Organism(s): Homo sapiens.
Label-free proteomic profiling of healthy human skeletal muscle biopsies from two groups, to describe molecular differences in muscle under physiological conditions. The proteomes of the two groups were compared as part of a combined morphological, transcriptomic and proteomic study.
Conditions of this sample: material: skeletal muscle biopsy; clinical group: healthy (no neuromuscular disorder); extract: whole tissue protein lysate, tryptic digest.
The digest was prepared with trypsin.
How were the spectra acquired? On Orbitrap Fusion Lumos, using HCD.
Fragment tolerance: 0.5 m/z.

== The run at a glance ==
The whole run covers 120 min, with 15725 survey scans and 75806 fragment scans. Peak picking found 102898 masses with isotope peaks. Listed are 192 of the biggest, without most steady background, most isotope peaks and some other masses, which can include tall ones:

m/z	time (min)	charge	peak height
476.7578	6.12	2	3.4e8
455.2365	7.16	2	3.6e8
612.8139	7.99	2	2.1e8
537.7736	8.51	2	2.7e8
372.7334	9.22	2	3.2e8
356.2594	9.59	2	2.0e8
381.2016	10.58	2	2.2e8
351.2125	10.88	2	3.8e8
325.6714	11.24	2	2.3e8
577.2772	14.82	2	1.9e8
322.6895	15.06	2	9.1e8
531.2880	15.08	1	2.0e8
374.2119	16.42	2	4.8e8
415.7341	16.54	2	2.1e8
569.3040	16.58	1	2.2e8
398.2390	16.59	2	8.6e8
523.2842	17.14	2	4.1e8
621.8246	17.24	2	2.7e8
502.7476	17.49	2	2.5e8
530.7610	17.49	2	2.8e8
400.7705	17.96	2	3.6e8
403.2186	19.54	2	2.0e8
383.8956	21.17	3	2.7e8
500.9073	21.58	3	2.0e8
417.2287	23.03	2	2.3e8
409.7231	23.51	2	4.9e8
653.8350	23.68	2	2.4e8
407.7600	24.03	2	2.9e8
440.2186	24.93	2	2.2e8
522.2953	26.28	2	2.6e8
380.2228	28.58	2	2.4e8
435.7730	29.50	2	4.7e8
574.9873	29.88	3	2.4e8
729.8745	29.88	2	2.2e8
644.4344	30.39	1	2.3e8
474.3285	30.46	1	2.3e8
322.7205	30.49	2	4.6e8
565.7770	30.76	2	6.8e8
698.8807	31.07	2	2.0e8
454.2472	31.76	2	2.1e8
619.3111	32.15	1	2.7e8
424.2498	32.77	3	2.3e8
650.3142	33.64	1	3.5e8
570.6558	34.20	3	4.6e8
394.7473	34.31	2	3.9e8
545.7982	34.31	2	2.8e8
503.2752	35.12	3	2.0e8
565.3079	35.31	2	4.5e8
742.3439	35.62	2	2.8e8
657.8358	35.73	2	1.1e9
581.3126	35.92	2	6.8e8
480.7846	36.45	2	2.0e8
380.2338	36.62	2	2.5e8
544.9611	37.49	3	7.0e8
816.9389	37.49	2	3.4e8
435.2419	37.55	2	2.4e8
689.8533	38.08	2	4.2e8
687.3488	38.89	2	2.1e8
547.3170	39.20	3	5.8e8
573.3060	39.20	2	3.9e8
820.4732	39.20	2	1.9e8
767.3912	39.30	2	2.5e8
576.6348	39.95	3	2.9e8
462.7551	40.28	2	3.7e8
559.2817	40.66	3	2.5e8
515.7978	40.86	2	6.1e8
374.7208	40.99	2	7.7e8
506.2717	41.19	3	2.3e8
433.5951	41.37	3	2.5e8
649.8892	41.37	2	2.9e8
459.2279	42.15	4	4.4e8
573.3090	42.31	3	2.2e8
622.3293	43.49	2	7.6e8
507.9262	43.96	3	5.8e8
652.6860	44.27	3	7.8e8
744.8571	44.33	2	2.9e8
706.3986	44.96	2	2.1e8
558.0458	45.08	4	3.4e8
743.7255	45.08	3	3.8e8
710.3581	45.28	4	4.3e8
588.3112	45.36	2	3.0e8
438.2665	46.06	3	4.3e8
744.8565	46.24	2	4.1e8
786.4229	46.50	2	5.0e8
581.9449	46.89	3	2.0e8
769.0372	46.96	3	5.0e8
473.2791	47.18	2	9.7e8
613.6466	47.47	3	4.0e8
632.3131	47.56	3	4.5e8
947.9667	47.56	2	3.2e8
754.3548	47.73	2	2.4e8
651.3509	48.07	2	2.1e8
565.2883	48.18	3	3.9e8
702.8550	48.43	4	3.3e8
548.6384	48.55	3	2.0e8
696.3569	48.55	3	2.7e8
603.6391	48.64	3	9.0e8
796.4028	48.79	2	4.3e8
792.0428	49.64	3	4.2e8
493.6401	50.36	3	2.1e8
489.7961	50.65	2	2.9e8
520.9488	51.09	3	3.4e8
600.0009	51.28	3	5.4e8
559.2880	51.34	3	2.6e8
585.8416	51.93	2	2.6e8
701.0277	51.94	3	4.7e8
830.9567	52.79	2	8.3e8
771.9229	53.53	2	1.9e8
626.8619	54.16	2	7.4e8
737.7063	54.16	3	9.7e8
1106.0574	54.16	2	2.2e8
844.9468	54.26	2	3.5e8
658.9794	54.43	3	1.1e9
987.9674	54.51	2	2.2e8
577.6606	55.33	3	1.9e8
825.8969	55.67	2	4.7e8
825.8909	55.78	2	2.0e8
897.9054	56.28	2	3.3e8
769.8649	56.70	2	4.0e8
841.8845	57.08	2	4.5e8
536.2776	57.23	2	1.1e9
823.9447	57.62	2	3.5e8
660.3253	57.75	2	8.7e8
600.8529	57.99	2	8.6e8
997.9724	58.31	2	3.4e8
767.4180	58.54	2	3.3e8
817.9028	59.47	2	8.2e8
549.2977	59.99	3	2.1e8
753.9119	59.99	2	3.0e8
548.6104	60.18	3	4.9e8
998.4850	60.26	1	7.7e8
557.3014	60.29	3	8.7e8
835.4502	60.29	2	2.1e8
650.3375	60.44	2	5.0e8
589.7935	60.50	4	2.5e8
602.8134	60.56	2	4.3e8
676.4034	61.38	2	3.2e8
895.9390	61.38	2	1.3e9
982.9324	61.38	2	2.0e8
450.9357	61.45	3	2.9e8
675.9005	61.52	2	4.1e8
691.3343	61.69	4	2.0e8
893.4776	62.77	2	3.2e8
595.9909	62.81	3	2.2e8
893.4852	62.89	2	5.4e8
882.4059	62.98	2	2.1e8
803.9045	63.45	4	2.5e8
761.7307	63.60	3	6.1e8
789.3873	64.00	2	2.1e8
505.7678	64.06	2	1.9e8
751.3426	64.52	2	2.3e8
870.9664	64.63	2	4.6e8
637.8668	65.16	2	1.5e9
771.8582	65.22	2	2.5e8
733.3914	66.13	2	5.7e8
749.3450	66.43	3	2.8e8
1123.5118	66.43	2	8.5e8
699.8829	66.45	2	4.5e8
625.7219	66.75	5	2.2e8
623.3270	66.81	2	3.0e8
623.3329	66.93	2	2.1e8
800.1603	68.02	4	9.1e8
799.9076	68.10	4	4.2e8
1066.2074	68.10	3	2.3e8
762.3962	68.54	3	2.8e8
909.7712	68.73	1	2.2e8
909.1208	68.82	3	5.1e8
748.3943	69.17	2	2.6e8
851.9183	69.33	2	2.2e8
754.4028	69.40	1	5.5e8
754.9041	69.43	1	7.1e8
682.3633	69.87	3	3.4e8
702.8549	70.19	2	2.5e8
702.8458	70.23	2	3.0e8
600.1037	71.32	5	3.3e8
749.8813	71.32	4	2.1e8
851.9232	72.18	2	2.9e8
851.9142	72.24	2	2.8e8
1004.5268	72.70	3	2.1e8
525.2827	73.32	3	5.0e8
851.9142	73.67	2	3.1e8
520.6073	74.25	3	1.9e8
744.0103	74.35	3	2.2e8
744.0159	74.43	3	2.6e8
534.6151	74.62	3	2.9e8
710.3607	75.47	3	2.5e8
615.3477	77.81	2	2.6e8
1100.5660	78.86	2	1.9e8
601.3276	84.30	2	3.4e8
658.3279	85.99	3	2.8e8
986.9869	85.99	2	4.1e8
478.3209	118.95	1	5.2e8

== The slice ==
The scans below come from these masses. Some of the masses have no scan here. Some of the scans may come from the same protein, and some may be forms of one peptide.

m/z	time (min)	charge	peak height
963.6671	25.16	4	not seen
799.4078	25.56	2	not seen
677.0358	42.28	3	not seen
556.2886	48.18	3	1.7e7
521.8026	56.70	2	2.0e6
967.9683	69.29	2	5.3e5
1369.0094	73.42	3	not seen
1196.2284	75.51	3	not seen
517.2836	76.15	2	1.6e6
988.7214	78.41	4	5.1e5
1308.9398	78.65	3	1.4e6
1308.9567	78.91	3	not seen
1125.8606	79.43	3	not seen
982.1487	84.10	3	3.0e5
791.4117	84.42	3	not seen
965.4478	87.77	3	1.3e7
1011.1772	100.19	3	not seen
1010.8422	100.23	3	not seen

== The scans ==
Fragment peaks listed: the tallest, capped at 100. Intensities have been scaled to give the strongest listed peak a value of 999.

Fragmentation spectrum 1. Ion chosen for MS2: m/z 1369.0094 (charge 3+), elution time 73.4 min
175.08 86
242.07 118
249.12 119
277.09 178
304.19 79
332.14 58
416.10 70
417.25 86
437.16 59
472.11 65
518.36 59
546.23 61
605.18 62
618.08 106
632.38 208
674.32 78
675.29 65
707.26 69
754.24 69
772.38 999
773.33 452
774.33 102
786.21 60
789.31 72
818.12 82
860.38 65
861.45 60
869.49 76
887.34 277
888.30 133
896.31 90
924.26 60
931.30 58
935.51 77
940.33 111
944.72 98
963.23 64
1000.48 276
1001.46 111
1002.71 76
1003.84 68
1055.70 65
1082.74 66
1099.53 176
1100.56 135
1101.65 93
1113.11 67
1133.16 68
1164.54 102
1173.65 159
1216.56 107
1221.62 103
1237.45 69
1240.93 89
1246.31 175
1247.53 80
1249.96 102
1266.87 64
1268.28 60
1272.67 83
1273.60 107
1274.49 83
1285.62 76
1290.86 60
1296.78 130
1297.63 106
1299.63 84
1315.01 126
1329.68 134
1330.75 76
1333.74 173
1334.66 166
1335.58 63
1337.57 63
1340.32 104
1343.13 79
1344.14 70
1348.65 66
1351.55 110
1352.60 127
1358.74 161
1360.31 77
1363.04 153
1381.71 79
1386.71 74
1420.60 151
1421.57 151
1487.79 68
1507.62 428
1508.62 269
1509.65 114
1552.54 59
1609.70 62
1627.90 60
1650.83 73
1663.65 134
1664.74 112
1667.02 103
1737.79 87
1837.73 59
Top hit: LYLKNPDKEDLGTYSVSVSDTDGVSSSFVLDPEELER isolated at M+1
Estimated confidence: 0.90
Source protein: Myomesin-2 (MYOM2, P54296)
Annotated peaks: 772.38 y6; 773.33 y6+i; 1507.62 y13; 887.34 y7; 1000.48 y8; 1508.62 y13+i; 632.38 b5; 277.09 b2; 1099.53 y9; 1333.74 y11 or b25-H2O²⁺; 1420.60 y12; 1421.57 y12+i; 1100.56 y9+i; 1663.65 y15; 1329.68 b11; 888.30 y7+i; 249.12 a2; 1664.74 y15+i; 940.33 y17²⁺; 1001.46 y8+i; 1216.56 b10; 1667.02 b31²⁺; 1249.96 b23²⁺; 1737.79 b15; 417.25 y3; 175.08 y1; 1299.63 b24²⁺; 1343.13 b25²⁺; 304.19 y2; 1330.75 b11+i; 1386.71 b12; 1650.83 b14; 1487.79 b13; 1113.11 b20²⁺; 1055.70 b19²⁺; 546.23 y4; 518.36 b4

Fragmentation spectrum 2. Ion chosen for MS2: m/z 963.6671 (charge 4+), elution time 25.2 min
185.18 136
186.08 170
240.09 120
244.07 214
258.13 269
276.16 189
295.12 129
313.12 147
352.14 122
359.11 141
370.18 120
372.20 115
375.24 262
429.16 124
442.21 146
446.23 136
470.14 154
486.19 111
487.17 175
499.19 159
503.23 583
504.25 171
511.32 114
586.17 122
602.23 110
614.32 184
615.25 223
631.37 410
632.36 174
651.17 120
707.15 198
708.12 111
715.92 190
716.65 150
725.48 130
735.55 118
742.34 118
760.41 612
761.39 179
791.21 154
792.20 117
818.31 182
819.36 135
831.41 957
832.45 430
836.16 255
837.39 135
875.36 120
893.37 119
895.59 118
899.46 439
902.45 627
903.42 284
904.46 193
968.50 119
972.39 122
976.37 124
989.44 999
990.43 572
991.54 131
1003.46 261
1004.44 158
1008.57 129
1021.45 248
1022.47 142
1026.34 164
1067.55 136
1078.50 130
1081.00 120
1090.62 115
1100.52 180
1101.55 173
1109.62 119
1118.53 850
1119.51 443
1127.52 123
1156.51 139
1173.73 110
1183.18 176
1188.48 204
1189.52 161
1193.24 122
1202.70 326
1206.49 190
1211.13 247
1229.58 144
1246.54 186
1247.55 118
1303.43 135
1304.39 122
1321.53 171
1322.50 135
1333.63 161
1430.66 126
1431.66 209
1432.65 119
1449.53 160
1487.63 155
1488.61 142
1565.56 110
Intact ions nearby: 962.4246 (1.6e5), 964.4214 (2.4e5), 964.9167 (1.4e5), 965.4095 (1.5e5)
Top hit: ETPWHGQGQGQDQDQDQDQGQGPSQESAAEQGAVEK isolated at M+1
Estimated confidence: 0.85
Also possible: other, probability 0.15
Source protein: Synaptophysin-like protein 2 (SYPL2, Q5VXT5)
Annotated peaks: 989.44 y10; 831.41 y8; 1118.53 y11; 902.45 y9; 760.41 y7; 503.23 y5; 990.43 y10+i; 1119.51 y11+i; 832.45 y8+i; 631.37 y6; 903.42 y9+i; 258.13 y2-H2O; 375.24 y3; 1003.46 b9-H2O; 1021.45 b9; 1211.13 b22²⁺; 1431.66 b26²⁺ or b13-H2O; 1188.48 b11-H2O; 715.92 y14²⁺; 1206.49 b11; 276.16 y2; 1246.54 y12; 614.32 y6-NH3; 1100.52 y11-H2O; 761.39 y7+i; 632.36 y6+i; 504.25 y5+i; 1321.53 b12; 1333.63 y13; 1449.53 b13; 1487.63 y15; 1229.58 y12-NH3; 1488.61 y15+i; 446.23 y4; 1322.50 b12+i; 1078.50 b10; 725.48 b13²⁺; 1430.66 y14; 875.36 b8-H2O; 1109.62 b20-H2O²⁺; 968.50 b17²⁺; 893.37 b8; 742.34 y7-H2O; 1247.55 y12+i; 511.32 b9²⁺

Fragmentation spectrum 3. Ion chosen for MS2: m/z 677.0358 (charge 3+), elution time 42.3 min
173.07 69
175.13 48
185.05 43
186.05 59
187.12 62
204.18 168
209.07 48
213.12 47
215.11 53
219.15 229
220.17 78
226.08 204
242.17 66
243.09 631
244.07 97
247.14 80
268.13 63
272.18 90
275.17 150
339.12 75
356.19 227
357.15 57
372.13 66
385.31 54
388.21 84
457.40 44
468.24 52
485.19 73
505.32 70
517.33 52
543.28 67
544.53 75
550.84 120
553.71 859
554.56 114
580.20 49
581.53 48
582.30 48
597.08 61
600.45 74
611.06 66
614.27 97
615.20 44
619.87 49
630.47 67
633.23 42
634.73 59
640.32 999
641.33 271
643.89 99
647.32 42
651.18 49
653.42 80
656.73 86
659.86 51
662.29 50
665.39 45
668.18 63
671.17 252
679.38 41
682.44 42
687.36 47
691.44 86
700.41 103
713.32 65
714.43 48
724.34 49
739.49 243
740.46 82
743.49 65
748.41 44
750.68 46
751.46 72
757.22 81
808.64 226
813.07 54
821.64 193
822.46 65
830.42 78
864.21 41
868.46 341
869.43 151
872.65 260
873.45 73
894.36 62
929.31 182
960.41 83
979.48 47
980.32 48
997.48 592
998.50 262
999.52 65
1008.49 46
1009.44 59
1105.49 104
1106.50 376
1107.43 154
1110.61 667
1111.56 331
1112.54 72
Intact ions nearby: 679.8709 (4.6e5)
Top hit: ATLKDDRGQDVSILEIAGK
Estimated confidence: 0.99
Source protein: Myomesin-2 (MYOM2, P54296)
Annotated peaks: 872.65 y16²⁺; 671.17 prec-H2O³⁺; 808.64 y15²⁺; 821.64 b15²⁺; 929.31 y17²⁺; 204.18 y2; 275.17 y3; 550.84 b10²⁺; 700.41 b13²⁺; 643.89 b12²⁺; 691.44 b13-H2O²⁺; 388.21 y4; 757.22 b14²⁺; 830.42 y8; 173.07 b2; 630.47 y6; 743.49 y7; 268.13 b3-H2O; 517.33 y5; 979.48 y18²⁺

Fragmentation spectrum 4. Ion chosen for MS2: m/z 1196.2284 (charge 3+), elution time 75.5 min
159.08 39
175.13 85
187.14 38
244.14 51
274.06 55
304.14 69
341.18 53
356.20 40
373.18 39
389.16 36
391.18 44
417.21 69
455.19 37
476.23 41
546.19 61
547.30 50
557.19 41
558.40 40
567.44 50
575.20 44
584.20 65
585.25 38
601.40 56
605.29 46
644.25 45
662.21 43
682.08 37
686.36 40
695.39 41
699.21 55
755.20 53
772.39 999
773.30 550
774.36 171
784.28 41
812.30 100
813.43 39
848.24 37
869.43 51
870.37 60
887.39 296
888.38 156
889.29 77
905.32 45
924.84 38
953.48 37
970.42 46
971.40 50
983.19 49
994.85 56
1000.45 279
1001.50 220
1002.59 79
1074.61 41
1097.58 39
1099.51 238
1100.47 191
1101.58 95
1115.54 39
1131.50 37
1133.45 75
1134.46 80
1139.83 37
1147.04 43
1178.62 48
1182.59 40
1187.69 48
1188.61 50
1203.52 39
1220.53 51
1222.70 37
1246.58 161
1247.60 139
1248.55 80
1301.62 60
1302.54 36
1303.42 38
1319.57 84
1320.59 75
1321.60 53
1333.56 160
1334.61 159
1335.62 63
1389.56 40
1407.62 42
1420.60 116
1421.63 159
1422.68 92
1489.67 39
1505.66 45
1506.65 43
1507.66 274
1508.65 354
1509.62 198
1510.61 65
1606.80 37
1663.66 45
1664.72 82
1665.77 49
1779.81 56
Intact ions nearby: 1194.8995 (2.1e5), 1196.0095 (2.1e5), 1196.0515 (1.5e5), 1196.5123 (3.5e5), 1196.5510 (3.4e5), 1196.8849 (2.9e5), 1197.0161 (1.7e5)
Top hit: NPDKEDLGTYSVSVSDTDGVSSSFVLDPEELER
Estimated confidence: 0.99
Source protein: Myomesin-2 (MYOM2, P54296)
Annotated peaks: 772.39 y6; 773.30 y6+i; 887.39 y7; 1000.45 y8; 1507.66 y13; 1099.51 y9; 1001.50 y8+i; 1100.47 y9+i; 1246.58 y10; 1333.56 y11; 1334.61 y11+i; 888.38 y7+i; 1247.60 y10+i; 1420.60 y12; 812.30 b7; 175.13 y1; 1319.57 b12; 1134.46 y21²⁺; 1320.59 b12+i; 1133.45 b10; 417.21 y3; 304.14 y2; 584.20 b5; 546.19 y4; 1301.62 b12-H2O; 870.37 y7-NH3; 699.21 b6; 1220.53 b11; 970.42 b9; 1505.66 b14; 1506.65 b14+i; 1389.56 b13-NH3; 813.43 b7+i; 1115.54 b10-H2O; 1489.67 y13-H2O; 1203.52 b11-NH3; 455.19 b4; 1606.80 y14

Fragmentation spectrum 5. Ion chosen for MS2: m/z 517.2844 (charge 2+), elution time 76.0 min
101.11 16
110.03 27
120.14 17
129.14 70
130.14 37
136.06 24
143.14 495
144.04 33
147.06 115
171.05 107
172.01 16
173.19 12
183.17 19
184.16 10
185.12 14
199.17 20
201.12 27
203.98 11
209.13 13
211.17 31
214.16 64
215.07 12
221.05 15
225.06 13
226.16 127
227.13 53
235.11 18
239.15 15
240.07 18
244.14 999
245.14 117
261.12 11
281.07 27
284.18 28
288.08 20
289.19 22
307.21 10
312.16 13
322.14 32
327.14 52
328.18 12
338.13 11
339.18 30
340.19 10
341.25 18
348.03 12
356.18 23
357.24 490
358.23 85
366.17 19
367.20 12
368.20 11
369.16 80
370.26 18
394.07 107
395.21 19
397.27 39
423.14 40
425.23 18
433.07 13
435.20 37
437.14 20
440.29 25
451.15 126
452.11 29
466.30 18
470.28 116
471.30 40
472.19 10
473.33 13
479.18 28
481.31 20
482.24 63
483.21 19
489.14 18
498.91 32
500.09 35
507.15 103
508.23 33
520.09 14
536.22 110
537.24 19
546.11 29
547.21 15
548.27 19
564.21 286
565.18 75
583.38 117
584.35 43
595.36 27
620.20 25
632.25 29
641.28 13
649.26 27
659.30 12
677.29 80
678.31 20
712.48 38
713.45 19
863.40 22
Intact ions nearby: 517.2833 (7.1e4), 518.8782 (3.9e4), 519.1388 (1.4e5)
Top hit: GIC(triox)ELLIPK
Estimated confidence: 0.90
Source protein: Myomesin-2 (MYOM2, P54296)
Annotated peaks: 244.14 y2; 143.14 a2; 357.24 y3; 564.21 b5; 226.16 y2-H2O; 451.15 b4; 583.38 y5; 470.28 y4; 147.06 y1; 536.22 a5; 171.05 b2; 358.23 y3+i; 677.29 b6; 565.18 b5+i; 129.14 y1-H2O; 584.35 y5+i; 471.30 y4+i; 712.48 y6; 322.14 b3; 339.18 y3-H2O; 452.11 b4+i; 546.11 b5-H2O; 649.26 a6; 863.40 y7; 678.31 b6+i; 713.45 y6+i

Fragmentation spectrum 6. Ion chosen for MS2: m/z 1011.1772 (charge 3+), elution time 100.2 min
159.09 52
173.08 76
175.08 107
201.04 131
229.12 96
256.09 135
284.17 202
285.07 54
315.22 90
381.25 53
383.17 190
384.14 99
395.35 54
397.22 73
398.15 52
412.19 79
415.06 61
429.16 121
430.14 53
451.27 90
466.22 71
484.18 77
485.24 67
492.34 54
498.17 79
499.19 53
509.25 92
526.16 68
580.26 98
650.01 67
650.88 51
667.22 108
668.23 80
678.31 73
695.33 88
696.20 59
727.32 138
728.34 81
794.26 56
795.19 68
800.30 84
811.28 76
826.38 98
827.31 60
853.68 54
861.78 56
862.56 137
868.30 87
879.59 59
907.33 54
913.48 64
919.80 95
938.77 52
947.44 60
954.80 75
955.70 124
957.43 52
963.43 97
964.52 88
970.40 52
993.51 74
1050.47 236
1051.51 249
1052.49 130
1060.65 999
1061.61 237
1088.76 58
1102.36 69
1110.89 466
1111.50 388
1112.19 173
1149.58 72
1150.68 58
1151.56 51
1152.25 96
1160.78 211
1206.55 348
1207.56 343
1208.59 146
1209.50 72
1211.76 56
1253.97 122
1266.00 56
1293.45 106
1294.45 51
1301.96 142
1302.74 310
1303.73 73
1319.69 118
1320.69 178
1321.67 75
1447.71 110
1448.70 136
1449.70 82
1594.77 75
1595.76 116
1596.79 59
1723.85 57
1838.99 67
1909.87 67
Top hit: AENNPWVTPIADQFQ(deam)LGVSHVFEYIR
Estimated confidence: 0.40
Also possible: AENNPWVTPIADQ(deam)FQLGVSHVFEYIR, probability 0.25; other, probability 0.35
Source protein: Ras suppressor protein 1 (RSU1, Q15404), if the peptide is right
Annotated peaks for the first candidate: 1060.65 y18²⁺; 1110.89 y19²⁺; 1206.55 y10; 1051.51 y18-H2O²⁺; 1050.47 y8; 1160.78 y20²⁺; 1301.96 y22²⁺; 727.32 y5; 862.56 y14²⁺; 1448.70 y12; 201.04 b2; 955.70 y16²⁺; 1253.97 y21²⁺; 429.16 b4; 1319.69 y11; 1595.76 y13; 175.08 y1; 826.38 y6; 580.26 y4; 963.43 y7; 919.80 y15²⁺; 509.25 b5-NH3; 315.22 b3; 451.27 y3; 695.33 b6-NH3; 1449.70 y12+i; 728.34 y5+i; 412.19 b4-NH3; 498.17 a5; 173.08 a2; 811.28 b7; 1149.58 y9; 526.16 b5; 1838.99 y15; 1909.87 y16; 913.48 b16²⁺; 827.31 y6+i; 1596.79 y13+i; 1150.68 y9+i; 1723.85 y14; 794.26 b7-NH3; 159.09 W immonium

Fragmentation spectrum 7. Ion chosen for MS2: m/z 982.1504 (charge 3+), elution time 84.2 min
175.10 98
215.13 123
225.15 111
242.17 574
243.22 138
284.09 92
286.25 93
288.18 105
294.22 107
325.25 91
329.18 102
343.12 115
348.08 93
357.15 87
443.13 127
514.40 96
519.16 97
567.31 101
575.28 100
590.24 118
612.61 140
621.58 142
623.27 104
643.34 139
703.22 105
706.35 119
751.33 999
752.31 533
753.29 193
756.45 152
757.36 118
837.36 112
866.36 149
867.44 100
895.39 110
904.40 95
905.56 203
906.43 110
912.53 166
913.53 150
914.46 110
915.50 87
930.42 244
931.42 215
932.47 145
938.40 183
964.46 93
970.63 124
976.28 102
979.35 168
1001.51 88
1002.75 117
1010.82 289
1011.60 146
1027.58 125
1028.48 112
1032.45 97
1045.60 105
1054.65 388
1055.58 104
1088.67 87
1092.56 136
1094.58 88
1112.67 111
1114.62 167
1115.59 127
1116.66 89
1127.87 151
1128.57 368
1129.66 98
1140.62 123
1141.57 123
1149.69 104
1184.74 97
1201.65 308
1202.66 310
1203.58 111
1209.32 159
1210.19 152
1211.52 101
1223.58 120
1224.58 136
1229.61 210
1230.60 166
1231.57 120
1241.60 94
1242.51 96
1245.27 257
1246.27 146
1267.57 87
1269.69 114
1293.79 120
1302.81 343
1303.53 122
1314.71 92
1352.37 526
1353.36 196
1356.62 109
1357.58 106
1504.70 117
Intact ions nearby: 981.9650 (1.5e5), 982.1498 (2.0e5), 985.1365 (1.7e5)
Top hit: IQVDAYFSPIHSQ(deam)LDHLLDPSSFTGR
Estimated confidence: 0.85
Also possible: other, probability 0.15
Source protein: Adenylosuccinate lyase (ADSL, P30566)
Annotated peaks: 751.33 y7; 242.17 b2; 752.31 y7+i; 1352.37 y24²⁺; 1054.65 y19²⁺; 1302.81 y23²⁺; 1245.27 y22²⁺; 1229.61 y11; 979.35 y9; 1230.60 y11+i; 866.36 y8; 1092.56 y10; 215.13 y2-NH3; 837.36 b7 or y15²⁺; 976.28 prec-H2O³⁺; 567.31 y5; 867.44 y8+i; 175.10 y1

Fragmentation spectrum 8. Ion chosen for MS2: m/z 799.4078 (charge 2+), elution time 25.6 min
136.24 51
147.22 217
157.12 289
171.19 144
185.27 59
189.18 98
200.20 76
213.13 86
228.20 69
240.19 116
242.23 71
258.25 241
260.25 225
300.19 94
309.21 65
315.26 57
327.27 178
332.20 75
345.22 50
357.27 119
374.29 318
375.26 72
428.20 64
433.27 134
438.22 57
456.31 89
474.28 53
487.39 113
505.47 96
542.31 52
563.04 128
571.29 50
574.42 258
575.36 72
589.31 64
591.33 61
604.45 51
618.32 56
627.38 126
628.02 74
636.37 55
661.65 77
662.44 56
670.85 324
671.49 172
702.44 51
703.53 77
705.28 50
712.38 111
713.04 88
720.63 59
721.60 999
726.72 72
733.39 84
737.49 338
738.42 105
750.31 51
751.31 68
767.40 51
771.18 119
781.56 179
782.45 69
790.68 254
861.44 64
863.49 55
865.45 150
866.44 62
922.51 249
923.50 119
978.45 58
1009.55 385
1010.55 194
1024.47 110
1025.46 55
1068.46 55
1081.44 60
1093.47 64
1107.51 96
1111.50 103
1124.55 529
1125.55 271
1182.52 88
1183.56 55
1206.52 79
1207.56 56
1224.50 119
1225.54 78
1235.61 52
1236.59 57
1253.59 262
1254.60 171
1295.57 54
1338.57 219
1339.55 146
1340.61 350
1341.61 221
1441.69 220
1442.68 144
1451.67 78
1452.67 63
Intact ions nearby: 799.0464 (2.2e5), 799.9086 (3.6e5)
Top hit: GVTSEDSGKYSINIK
Estimated confidence: 0.99
Source protein: Myomesin-2 (MYOM2, P54296)
Annotated peaks: 721.60 y13²⁺; 1124.55 y10; 1009.55 y9; 1340.61 y12; 737.49 y6; 670.85 y12²⁺; 374.29 y3; 157.12 b2; 1125.55 y10+i; 1253.59 y11; 574.42 y5; 790.68 prec-H2O²⁺; 922.51 y8; 258.25 b3; 260.25 y2; 1341.61 y12+i; 1441.69 y13; 1338.57 b13; 147.22 y1; 1010.55 y9+i; 327.27 b4-H2O; 1254.60 y11+i; 865.45 y7; 1339.55 b13+i; 1442.68 y13+i; 433.27 y7²⁺; 563.04 y10²⁺; 627.38 y11²⁺; 923.50 y8+i; 357.27 y3-NH3; 1224.50 b12; 240.19 b3-H2O; 487.39 y4; 712.38 y13-H2O²⁺; 1024.47 b10; 738.42 y6+i; 1111.50 b11; 505.47 y9²⁺; 1107.51 y10-NH3; 456.31 b5-H2O; 733.39 b8; 1206.52 b12-H2O; 1225.54 b12+i; 1451.67 b14; 375.26 y3+i; 575.36 y5+i; 242.23 y2-H2O; 1093.47 b11-H2O; 589.31 b6; 861.44 b9; 1452.67 b14+i; 866.44 y7+i; 1236.59 y11-NH3; 1025.46 b10+i; 474.28 b5; 1235.61 y11-H2O; 345.22 b4; 705.28 a8; 571.29 b6-H2O

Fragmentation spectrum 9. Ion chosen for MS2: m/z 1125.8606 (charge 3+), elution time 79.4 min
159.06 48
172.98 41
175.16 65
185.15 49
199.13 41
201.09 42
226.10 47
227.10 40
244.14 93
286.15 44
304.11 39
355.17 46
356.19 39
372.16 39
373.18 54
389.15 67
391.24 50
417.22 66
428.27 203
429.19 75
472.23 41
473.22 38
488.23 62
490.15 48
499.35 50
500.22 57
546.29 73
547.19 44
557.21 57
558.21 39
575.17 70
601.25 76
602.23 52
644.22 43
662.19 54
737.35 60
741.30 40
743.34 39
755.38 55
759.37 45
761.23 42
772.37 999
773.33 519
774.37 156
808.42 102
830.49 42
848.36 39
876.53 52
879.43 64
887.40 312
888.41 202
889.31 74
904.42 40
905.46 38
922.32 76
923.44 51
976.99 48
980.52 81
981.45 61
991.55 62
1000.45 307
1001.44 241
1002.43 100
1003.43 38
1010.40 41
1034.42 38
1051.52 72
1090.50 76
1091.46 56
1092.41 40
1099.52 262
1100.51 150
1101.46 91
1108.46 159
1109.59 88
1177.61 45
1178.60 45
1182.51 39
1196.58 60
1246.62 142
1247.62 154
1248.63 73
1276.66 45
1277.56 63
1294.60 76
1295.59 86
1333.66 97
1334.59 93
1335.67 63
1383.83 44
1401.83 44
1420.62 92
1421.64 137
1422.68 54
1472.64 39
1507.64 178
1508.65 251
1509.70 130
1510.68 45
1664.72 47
Against scan 4, the neutral mass is about 211.10 Da lighter. Shared peaks include that scan's y6, y7, y8, y9, y10, y11, y12 and y13. Moved by the same mass: that scan's b4 to 244.14 (b2 here), b5 to 373.18 (b3 here), b6 to 488.23 (b4 here), b7 to 601.25 (b5 here), b9 to 759.37 (b7 here).
Top hit: DKEDLGTYSVSVSDTDGVSSSFVLDPEELER
Estimated confidence: 0.99
Source protein: Myomesin-2 (MYOM2, P54296)
Annotated peaks: 772.37 y6; 773.33 y6+i; 887.40 y7; 1000.45 y8; 1099.52 y9; 1001.44 y8+i; 888.41 y7+i; 1507.64 y13; 1108.46 b10; 1100.51 y9+i; 1246.62 y10; 1333.66 y11; 244.14 b2; 1334.59 y11+i; 1420.62 y12; 1109.59 b10+i; 1090.50 b10-H2O; 922.32 b8; 601.25 b5; 1294.60 b12; 546.29 y4; 417.22 y3; 175.16 y1; 1277.56 b12-NH3; 488.23 b4; 373.18 b3; 923.44 b8+i; 226.10 b2-H2O; 355.17 b3-H2O; 1276.66 b12-H2O; 1177.61 b11-H2O; 759.37 b7; 286.15 y2-H2O; 741.30 b7-H2O; 904.42 b8-H2O; 304.11 y2

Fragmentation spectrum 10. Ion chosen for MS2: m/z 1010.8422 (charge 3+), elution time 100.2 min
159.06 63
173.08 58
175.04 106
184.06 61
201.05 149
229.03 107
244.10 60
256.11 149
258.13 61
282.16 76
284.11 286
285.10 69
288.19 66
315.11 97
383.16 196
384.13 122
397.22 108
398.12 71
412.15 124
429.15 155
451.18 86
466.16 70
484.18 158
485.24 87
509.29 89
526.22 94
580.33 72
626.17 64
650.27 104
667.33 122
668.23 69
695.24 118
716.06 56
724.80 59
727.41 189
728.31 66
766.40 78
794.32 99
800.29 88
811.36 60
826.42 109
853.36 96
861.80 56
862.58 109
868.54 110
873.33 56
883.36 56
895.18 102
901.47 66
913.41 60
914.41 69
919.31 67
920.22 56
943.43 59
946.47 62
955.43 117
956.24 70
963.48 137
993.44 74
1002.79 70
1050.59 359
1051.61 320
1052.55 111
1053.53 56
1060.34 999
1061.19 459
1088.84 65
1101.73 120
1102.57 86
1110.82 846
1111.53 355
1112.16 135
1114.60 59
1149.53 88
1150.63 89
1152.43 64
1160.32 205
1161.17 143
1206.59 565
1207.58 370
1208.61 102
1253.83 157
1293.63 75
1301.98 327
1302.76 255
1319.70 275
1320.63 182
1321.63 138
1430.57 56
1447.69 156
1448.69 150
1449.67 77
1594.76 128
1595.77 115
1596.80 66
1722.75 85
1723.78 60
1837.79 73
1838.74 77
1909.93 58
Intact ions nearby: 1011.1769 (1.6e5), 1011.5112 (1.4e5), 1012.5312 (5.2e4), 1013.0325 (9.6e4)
Top hit: AENNPWVTPIADQFQLGVSHVFEYIR
Estimated confidence: 0.99
Source protein: Ras suppressor protein 1 (RSU1, Q15404)
Annotated peaks: 1060.34 y18²⁺; 1110.82 y19²⁺; 1206.59 y10; 1207.58 y10+i; 1050.59 y8; 1301.98 y22²⁺; 1319.70 y11; 1160.32 y20²⁺; 727.41 y5; 1320.63 y11+i; 1447.69 y12; 429.15 b4; 1448.69 y12+i; 201.05 b2; 963.48 y7; 1594.76 y13; 412.15 b4-NH3; 1101.73 y19-H2O²⁺; 695.24 b6-NH3; 955.43 y16²⁺; 1595.77 y13+i; 826.42 y6; 175.04 y1; 794.32 b7-NH3; 315.11 b3; 526.22 b5; 1149.53 y9; 451.18 y3; 1722.75 y14; 1838.74 y15+i; 1837.79 y15; 580.33 y4; 919.31 y15²⁺; 288.19 y2; 728.31 y5+i; 1152.43 b21²⁺; 159.06 W immonium; 811.36 b7; 1723.78 y14+i; 173.08 a2

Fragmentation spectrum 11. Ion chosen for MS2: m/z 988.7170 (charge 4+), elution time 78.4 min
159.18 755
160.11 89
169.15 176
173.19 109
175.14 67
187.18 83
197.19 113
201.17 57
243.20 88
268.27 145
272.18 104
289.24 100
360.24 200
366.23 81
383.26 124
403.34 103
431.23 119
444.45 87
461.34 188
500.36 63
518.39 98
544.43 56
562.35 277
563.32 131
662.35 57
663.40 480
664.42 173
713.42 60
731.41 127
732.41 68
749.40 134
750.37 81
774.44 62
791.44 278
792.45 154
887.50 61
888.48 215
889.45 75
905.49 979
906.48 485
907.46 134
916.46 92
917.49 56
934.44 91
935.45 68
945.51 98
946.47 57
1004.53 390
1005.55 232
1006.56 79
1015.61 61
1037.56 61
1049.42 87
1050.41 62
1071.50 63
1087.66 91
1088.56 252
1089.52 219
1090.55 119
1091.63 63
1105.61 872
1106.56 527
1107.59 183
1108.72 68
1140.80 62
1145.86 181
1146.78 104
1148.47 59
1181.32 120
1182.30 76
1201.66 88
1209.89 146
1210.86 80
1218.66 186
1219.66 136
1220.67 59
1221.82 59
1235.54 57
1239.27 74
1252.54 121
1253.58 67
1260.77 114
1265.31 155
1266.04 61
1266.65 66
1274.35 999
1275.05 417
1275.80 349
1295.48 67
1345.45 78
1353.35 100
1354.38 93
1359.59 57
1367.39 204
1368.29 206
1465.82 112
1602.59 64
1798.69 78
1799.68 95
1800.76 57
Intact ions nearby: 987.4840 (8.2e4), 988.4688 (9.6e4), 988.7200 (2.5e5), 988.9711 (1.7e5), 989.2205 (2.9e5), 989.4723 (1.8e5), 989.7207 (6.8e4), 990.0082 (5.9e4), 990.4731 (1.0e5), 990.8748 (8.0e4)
Top hit: APVYSGSSPVSGYFVDFREEDAGEWITVNQTTTAS(fo)R
Estimated confidence: 0.60
Also possible: APVYSGSSPVSGYFVDFREEDAGEWITVNQTTT(fo)ASR, probability 0.15; APVYSGSSPVSGYFVDFREEDAGEWITVNQTT(fo)TASR, probability 0.10
Source protein: Myomesin-2 (MYOM2, P54296)
Annotated peaks for the first candidate: 1274.35 b24²⁺; 159.18 W immonium; 1106.56 y10; 906.48 y8; 1004.53 a11; 1005.55 y9; 888.48 y8-H2O; 1367.39 b25²⁺; 1218.66 y21-H2O²⁺; 1107.59 y10+i; 1145.86 b21²⁺ or y31³⁺; 169.15 b2; 664.42 y6; 1265.31 b24-H2O²⁺; 792.45 y7; 1209.89 b23²⁺; 268.27 b3; 1219.66 y11; 907.46 y8+i; 749.40 b8; 563.32 y5; 731.41 b8-H2O or y19³⁺; 1252.54 b13; 1181.32 b22²⁺; 431.23 b4; 272.18 y2-H2O; 518.39 b5; 945.51 b10; 1087.66 y19-H2O²⁺; 1201.66 y11-H2O; 750.37 b8+i; 1006.56 y9+i; 175.14 y1; 1253.58 b13+i; 1602.59 y28²⁺; 1071.50 b12-H2O; 500.36 b5-H2O; 774.44 y7-H2O; 1220.67 y11+i; 662.35 b7; 946.47 b10+i

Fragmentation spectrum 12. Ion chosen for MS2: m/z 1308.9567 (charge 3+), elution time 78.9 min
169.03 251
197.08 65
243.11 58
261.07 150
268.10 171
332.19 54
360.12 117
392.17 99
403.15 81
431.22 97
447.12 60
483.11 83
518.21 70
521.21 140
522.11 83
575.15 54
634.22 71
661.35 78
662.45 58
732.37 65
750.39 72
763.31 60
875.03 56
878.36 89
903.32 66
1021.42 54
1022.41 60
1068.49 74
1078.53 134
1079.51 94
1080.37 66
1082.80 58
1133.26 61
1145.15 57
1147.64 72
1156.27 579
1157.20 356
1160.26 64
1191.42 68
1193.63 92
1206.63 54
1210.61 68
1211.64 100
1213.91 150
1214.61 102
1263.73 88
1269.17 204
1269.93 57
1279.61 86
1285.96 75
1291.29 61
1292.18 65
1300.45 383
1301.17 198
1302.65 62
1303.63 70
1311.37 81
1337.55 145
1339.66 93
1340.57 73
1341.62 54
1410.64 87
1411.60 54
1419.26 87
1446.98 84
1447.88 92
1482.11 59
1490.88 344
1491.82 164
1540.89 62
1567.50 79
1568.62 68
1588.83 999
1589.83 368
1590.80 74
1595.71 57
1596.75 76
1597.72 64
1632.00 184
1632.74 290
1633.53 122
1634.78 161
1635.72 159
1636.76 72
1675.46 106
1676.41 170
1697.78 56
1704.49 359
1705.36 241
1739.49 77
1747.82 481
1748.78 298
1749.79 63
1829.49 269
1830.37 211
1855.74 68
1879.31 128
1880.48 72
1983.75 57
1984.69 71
Top hit: unknown

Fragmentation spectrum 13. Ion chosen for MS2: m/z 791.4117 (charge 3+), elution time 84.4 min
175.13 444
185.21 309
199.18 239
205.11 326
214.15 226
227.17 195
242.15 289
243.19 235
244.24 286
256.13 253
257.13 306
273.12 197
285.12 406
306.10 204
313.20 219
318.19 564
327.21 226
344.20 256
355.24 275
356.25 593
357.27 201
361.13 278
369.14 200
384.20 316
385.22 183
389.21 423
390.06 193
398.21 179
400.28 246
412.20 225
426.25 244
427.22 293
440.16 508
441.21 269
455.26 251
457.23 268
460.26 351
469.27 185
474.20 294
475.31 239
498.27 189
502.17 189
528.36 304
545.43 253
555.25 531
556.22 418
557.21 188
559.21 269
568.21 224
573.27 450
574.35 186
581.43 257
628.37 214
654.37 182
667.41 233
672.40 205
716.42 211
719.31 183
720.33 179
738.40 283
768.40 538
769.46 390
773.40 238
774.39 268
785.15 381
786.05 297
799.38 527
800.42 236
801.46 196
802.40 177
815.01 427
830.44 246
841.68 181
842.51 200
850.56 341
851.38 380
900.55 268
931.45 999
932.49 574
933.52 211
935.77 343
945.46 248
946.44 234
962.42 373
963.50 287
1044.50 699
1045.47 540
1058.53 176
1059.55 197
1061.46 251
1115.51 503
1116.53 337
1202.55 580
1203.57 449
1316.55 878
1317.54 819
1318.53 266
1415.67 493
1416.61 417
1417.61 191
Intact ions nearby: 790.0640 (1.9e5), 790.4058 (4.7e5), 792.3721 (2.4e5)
Top hit: FGLALAVAGGVVNSALYN(deam)VDAGHR
Estimated confidence: 0.50
Also possible: FGLALAVAGGVVN(deam)SALYNVDAGHR, probability 0.20; FGLALAVAGGVVNSALYNVDAGHR isolated at M+1, probability 0.10; other, probability 0.20
Source protein: Prohibitin 1 (PHB1, P35232), if the peptide is right
Annotated peaks for the first candidate: 318.19 b3; 1045.47 y9; 555.25 y5; 440.16 y4; 573.27 b6; 1203.57 y11; 175.13 y1; 389.21 b4; 851.38 y17²⁺; 935.77 y19²⁺; 1116.53 y10; 205.11 b2; 185.21 y3²⁺; 528.36 b12²⁺; 900.55 y18²⁺ or b19-H2O²⁺; 672.40 b7; 369.14 y3; 502.17 b5; 574.35 b6+i; 654.37 y6

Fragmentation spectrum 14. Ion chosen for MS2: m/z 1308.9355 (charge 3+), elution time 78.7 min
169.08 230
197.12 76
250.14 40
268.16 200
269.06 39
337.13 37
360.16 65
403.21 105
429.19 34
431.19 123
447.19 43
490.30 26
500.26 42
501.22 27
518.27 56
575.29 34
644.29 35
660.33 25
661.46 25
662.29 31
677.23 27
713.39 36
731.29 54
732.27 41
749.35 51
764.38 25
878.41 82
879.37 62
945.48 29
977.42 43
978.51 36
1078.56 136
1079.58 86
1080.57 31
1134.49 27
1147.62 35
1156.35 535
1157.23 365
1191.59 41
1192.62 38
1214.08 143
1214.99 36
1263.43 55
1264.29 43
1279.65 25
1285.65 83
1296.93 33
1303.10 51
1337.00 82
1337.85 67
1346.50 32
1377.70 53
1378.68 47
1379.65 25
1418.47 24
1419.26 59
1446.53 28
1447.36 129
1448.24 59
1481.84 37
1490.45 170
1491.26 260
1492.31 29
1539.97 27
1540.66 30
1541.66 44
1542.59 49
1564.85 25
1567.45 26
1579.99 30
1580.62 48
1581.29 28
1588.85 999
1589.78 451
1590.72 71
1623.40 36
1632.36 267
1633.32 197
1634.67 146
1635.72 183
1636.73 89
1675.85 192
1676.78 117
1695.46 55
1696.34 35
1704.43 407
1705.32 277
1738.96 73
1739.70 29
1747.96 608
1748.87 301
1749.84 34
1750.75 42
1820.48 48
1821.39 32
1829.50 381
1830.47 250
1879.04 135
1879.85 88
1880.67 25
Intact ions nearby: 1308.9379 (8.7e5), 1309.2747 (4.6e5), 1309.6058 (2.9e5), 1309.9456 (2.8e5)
Top hit: APVYSGSSPVSGYFVDFREEDAGEWITVN(deam)QTTTASR
Estimated confidence: 0.65
Also possible: APVYSGSSPVSGYFVDFREEDAGEWITVNQ(deam)TTTASR, probability 0.05; other, probability 0.30
Source protein: Myomesin-2 (MYOM2, P54296), if the peptide is right
Annotated peaks for the first candidate: 1588.85 y28²⁺; 1747.96 y32²⁺; 1156.35 y20²⁺; 1704.43 y31²⁺; 1829.50 y33²⁺; 1632.36 y29²⁺; 169.08 b2; 268.16 b3; 1675.85 y30²⁺; 1635.72 y15; 1490.45 y26²⁺ or y13-NH3; 1214.08 y21²⁺; 1879.04 y34²⁺; 1447.36 y25²⁺; 431.19 b4; 403.21 a4; 1636.73 y15+i; 1285.65 y35³⁺; 1337.00 y23²⁺; 731.29 b8-H2O; 749.35 b8; 500.26 b5-H2O; 1750.75 y16; 250.14 b3-H2O; 644.29 b7-H2O; 575.29 b6; 662.29 b7; 945.48 b10; 1581.29 b29²⁺; 764.38 y7; 1564.85 y14

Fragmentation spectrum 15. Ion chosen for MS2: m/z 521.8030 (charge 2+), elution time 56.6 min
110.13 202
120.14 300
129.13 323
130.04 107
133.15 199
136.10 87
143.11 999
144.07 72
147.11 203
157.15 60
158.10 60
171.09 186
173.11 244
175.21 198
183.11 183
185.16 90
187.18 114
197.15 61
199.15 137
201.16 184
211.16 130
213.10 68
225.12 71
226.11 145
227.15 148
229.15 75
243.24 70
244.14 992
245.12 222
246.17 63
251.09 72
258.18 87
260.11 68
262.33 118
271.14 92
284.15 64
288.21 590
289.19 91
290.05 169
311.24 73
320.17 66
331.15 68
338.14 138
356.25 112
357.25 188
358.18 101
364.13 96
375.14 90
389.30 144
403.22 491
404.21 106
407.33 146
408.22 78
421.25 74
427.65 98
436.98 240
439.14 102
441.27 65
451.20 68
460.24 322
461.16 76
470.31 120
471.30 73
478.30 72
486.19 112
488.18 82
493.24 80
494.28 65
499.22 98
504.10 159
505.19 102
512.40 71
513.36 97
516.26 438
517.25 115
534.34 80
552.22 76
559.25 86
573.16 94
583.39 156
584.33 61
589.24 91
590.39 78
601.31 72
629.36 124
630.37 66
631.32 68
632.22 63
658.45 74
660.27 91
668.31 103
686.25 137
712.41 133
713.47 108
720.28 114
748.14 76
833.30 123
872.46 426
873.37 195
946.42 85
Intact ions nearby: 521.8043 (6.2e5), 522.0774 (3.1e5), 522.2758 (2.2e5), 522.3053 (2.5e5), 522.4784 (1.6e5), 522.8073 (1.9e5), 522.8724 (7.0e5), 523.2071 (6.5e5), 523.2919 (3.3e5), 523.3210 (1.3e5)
Relative to scan 5, this peptide measures about 9.04 Da heavier. Recurring here: scan 5's b2, y1, y2, y3, y4, y5 and y6. Moved by the same mass: that scan's b3 to 331.15, b4 to 460.24, b5 to 573.16, b6 to 686.25, y7 to 872.46.
Top hit: GIC(cam)ELLIPK
Estimated confidence: 0.99
Source protein: Myomesin-2 (MYOM2, P54296)
Annotated peaks: 143.11 a2; 244.14 y2; 872.46 y7; 129.13 y1-H2O; 460.24 b4; 147.11 y1; 873.37 y7+i; 357.25 y3; 171.09 b2; 583.39 y5; 227.15 y2-NH3; 226.11 y2-H2O; 686.25 b6; 712.41 y6; 470.31 y4; 668.31 b6-H2O; 573.16 b5; 493.24 y8²⁺; 461.16 b4+i; 331.15 b3; 584.33 y5+i

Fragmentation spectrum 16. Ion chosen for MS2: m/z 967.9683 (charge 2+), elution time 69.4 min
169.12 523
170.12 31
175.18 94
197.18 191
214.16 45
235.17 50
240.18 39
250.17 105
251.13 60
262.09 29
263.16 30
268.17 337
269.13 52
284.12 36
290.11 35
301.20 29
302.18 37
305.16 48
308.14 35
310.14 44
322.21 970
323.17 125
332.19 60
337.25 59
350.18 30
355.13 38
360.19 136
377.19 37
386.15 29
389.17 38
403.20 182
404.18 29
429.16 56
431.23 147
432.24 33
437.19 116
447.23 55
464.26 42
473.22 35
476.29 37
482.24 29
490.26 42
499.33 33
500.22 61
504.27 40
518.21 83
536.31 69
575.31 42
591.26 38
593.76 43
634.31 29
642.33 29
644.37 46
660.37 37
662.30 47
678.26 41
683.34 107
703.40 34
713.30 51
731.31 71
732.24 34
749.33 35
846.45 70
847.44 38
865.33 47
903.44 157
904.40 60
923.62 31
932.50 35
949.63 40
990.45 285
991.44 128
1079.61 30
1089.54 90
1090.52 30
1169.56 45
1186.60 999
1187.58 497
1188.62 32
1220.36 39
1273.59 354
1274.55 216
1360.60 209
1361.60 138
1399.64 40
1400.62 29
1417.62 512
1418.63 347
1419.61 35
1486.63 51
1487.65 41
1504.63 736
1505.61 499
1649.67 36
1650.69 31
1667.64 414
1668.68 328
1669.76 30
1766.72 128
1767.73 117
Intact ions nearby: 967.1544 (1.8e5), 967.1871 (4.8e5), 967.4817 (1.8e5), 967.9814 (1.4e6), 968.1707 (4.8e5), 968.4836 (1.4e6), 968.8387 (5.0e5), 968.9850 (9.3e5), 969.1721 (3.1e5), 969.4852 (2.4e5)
Top hit: APVYSGSSPVSGYFVDFR
Estimated confidence: 0.99
Source protein: Myomesin-2 (MYOM2, P54296)
Annotated peaks: 1186.60 y10; 322.21 y2; 1504.63 y14; 169.12 b2; 1417.62 y13; 1505.61 y14+i; 1187.58 y10+i; 1667.64 y15; 1273.59 y11; 1418.63 y13+i; 268.17 b3; 1668.68 y15+i; 990.45 y8; 1274.55 y11+i; 1360.60 y12; 403.20 a4; 903.44 y7; 431.23 b4; 1361.60 y12+i; 991.44 y8+i; 1766.72 y16; 1767.73 y16+i; 437.19 y3; 683.34 y5; 250.17 b3-H2O; 175.18 y1; 1089.54 y9 or b12; 518.21 b5; 731.31 b8-H2O; 536.31 y4; 500.22 b5-H2O; 904.40 y7+i; 1486.63 y14-H2O; 305.16 y2-NH3; 662.30 b7; 644.37 b7-H2O; 1169.56 y10-NH3; 593.76 y10²⁺; 490.26 a5; 575.31 b6; 240.18 a3; 1649.67 y15-H2O; 749.33 b8; 932.50 y17²⁺; 732.24 b8-H2O+i; 432.24 b4+i; 634.31 a7

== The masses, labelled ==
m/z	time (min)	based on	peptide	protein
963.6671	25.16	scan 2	ETPWHGQGQGQDQDQDQDQGQGPSQESAAEQGAVEK isolated at M+1	SYPL2
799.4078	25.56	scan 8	GVTSEDSGKYSINIK	MYOM2
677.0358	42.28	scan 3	ATLKDDRGQDVSILEIAGK	MYOM2
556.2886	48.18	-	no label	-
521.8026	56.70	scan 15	GIC(cam)ELLIPK	MYOM2
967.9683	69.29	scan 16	APVYSGSSPVSGYFVDFR	MYOM2
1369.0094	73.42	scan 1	LYLKNPDKEDLGTYSVSVSDTDGVSSSFVLDPEELER isolated at M+1	MYOM2
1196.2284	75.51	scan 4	NPDKEDLGTYSVSVSDTDGVSSSFVLDPEELER	MYOM2
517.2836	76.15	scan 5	GIC(triox)ELLIPK	MYOM2
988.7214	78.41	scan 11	APVYSGSSPVSGYFVDFREEDAGEWITVNQTTTAS(fo)R (site uncertain)	MYOM2
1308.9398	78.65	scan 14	APVYSGSSPVSGYFVDFREEDAGEWITVN(deam)QTTTASR (uncertain)	MYOM2, if the peptide is right
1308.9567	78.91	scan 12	no label	-
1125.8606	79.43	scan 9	DKEDLGTYSVSVSDTDGVSSSFVLDPEELER	MYOM2
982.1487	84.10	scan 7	IQVDAYFSPIHSQ(deam)LDHLLDPSSFTGR	ADSL
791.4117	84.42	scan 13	FGLALAVAGGVVNSALYN(deam)VDAGHR (only a guess)	PHB1, if the peptide is right
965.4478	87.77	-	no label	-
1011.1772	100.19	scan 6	AENNPWVTPIADQFQ(deam)LGVSHVFEYIR (only a guess)	RSU1, if the peptide is right
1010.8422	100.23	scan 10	AENNPWVTPIADQFQLGVSHVFEYIR	RSU1

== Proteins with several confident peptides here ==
- Scans 1, 3, 4, 5, 8, 9, 11, 15 and 16: 8 peptides of Myomesin-2 (MYOM2, P54296). These scans cover residues 835-870, 967-1003, 1181-1189, 1200-1218 and 1407-1421 of its 1465 residues. Scan 14 may belong here too.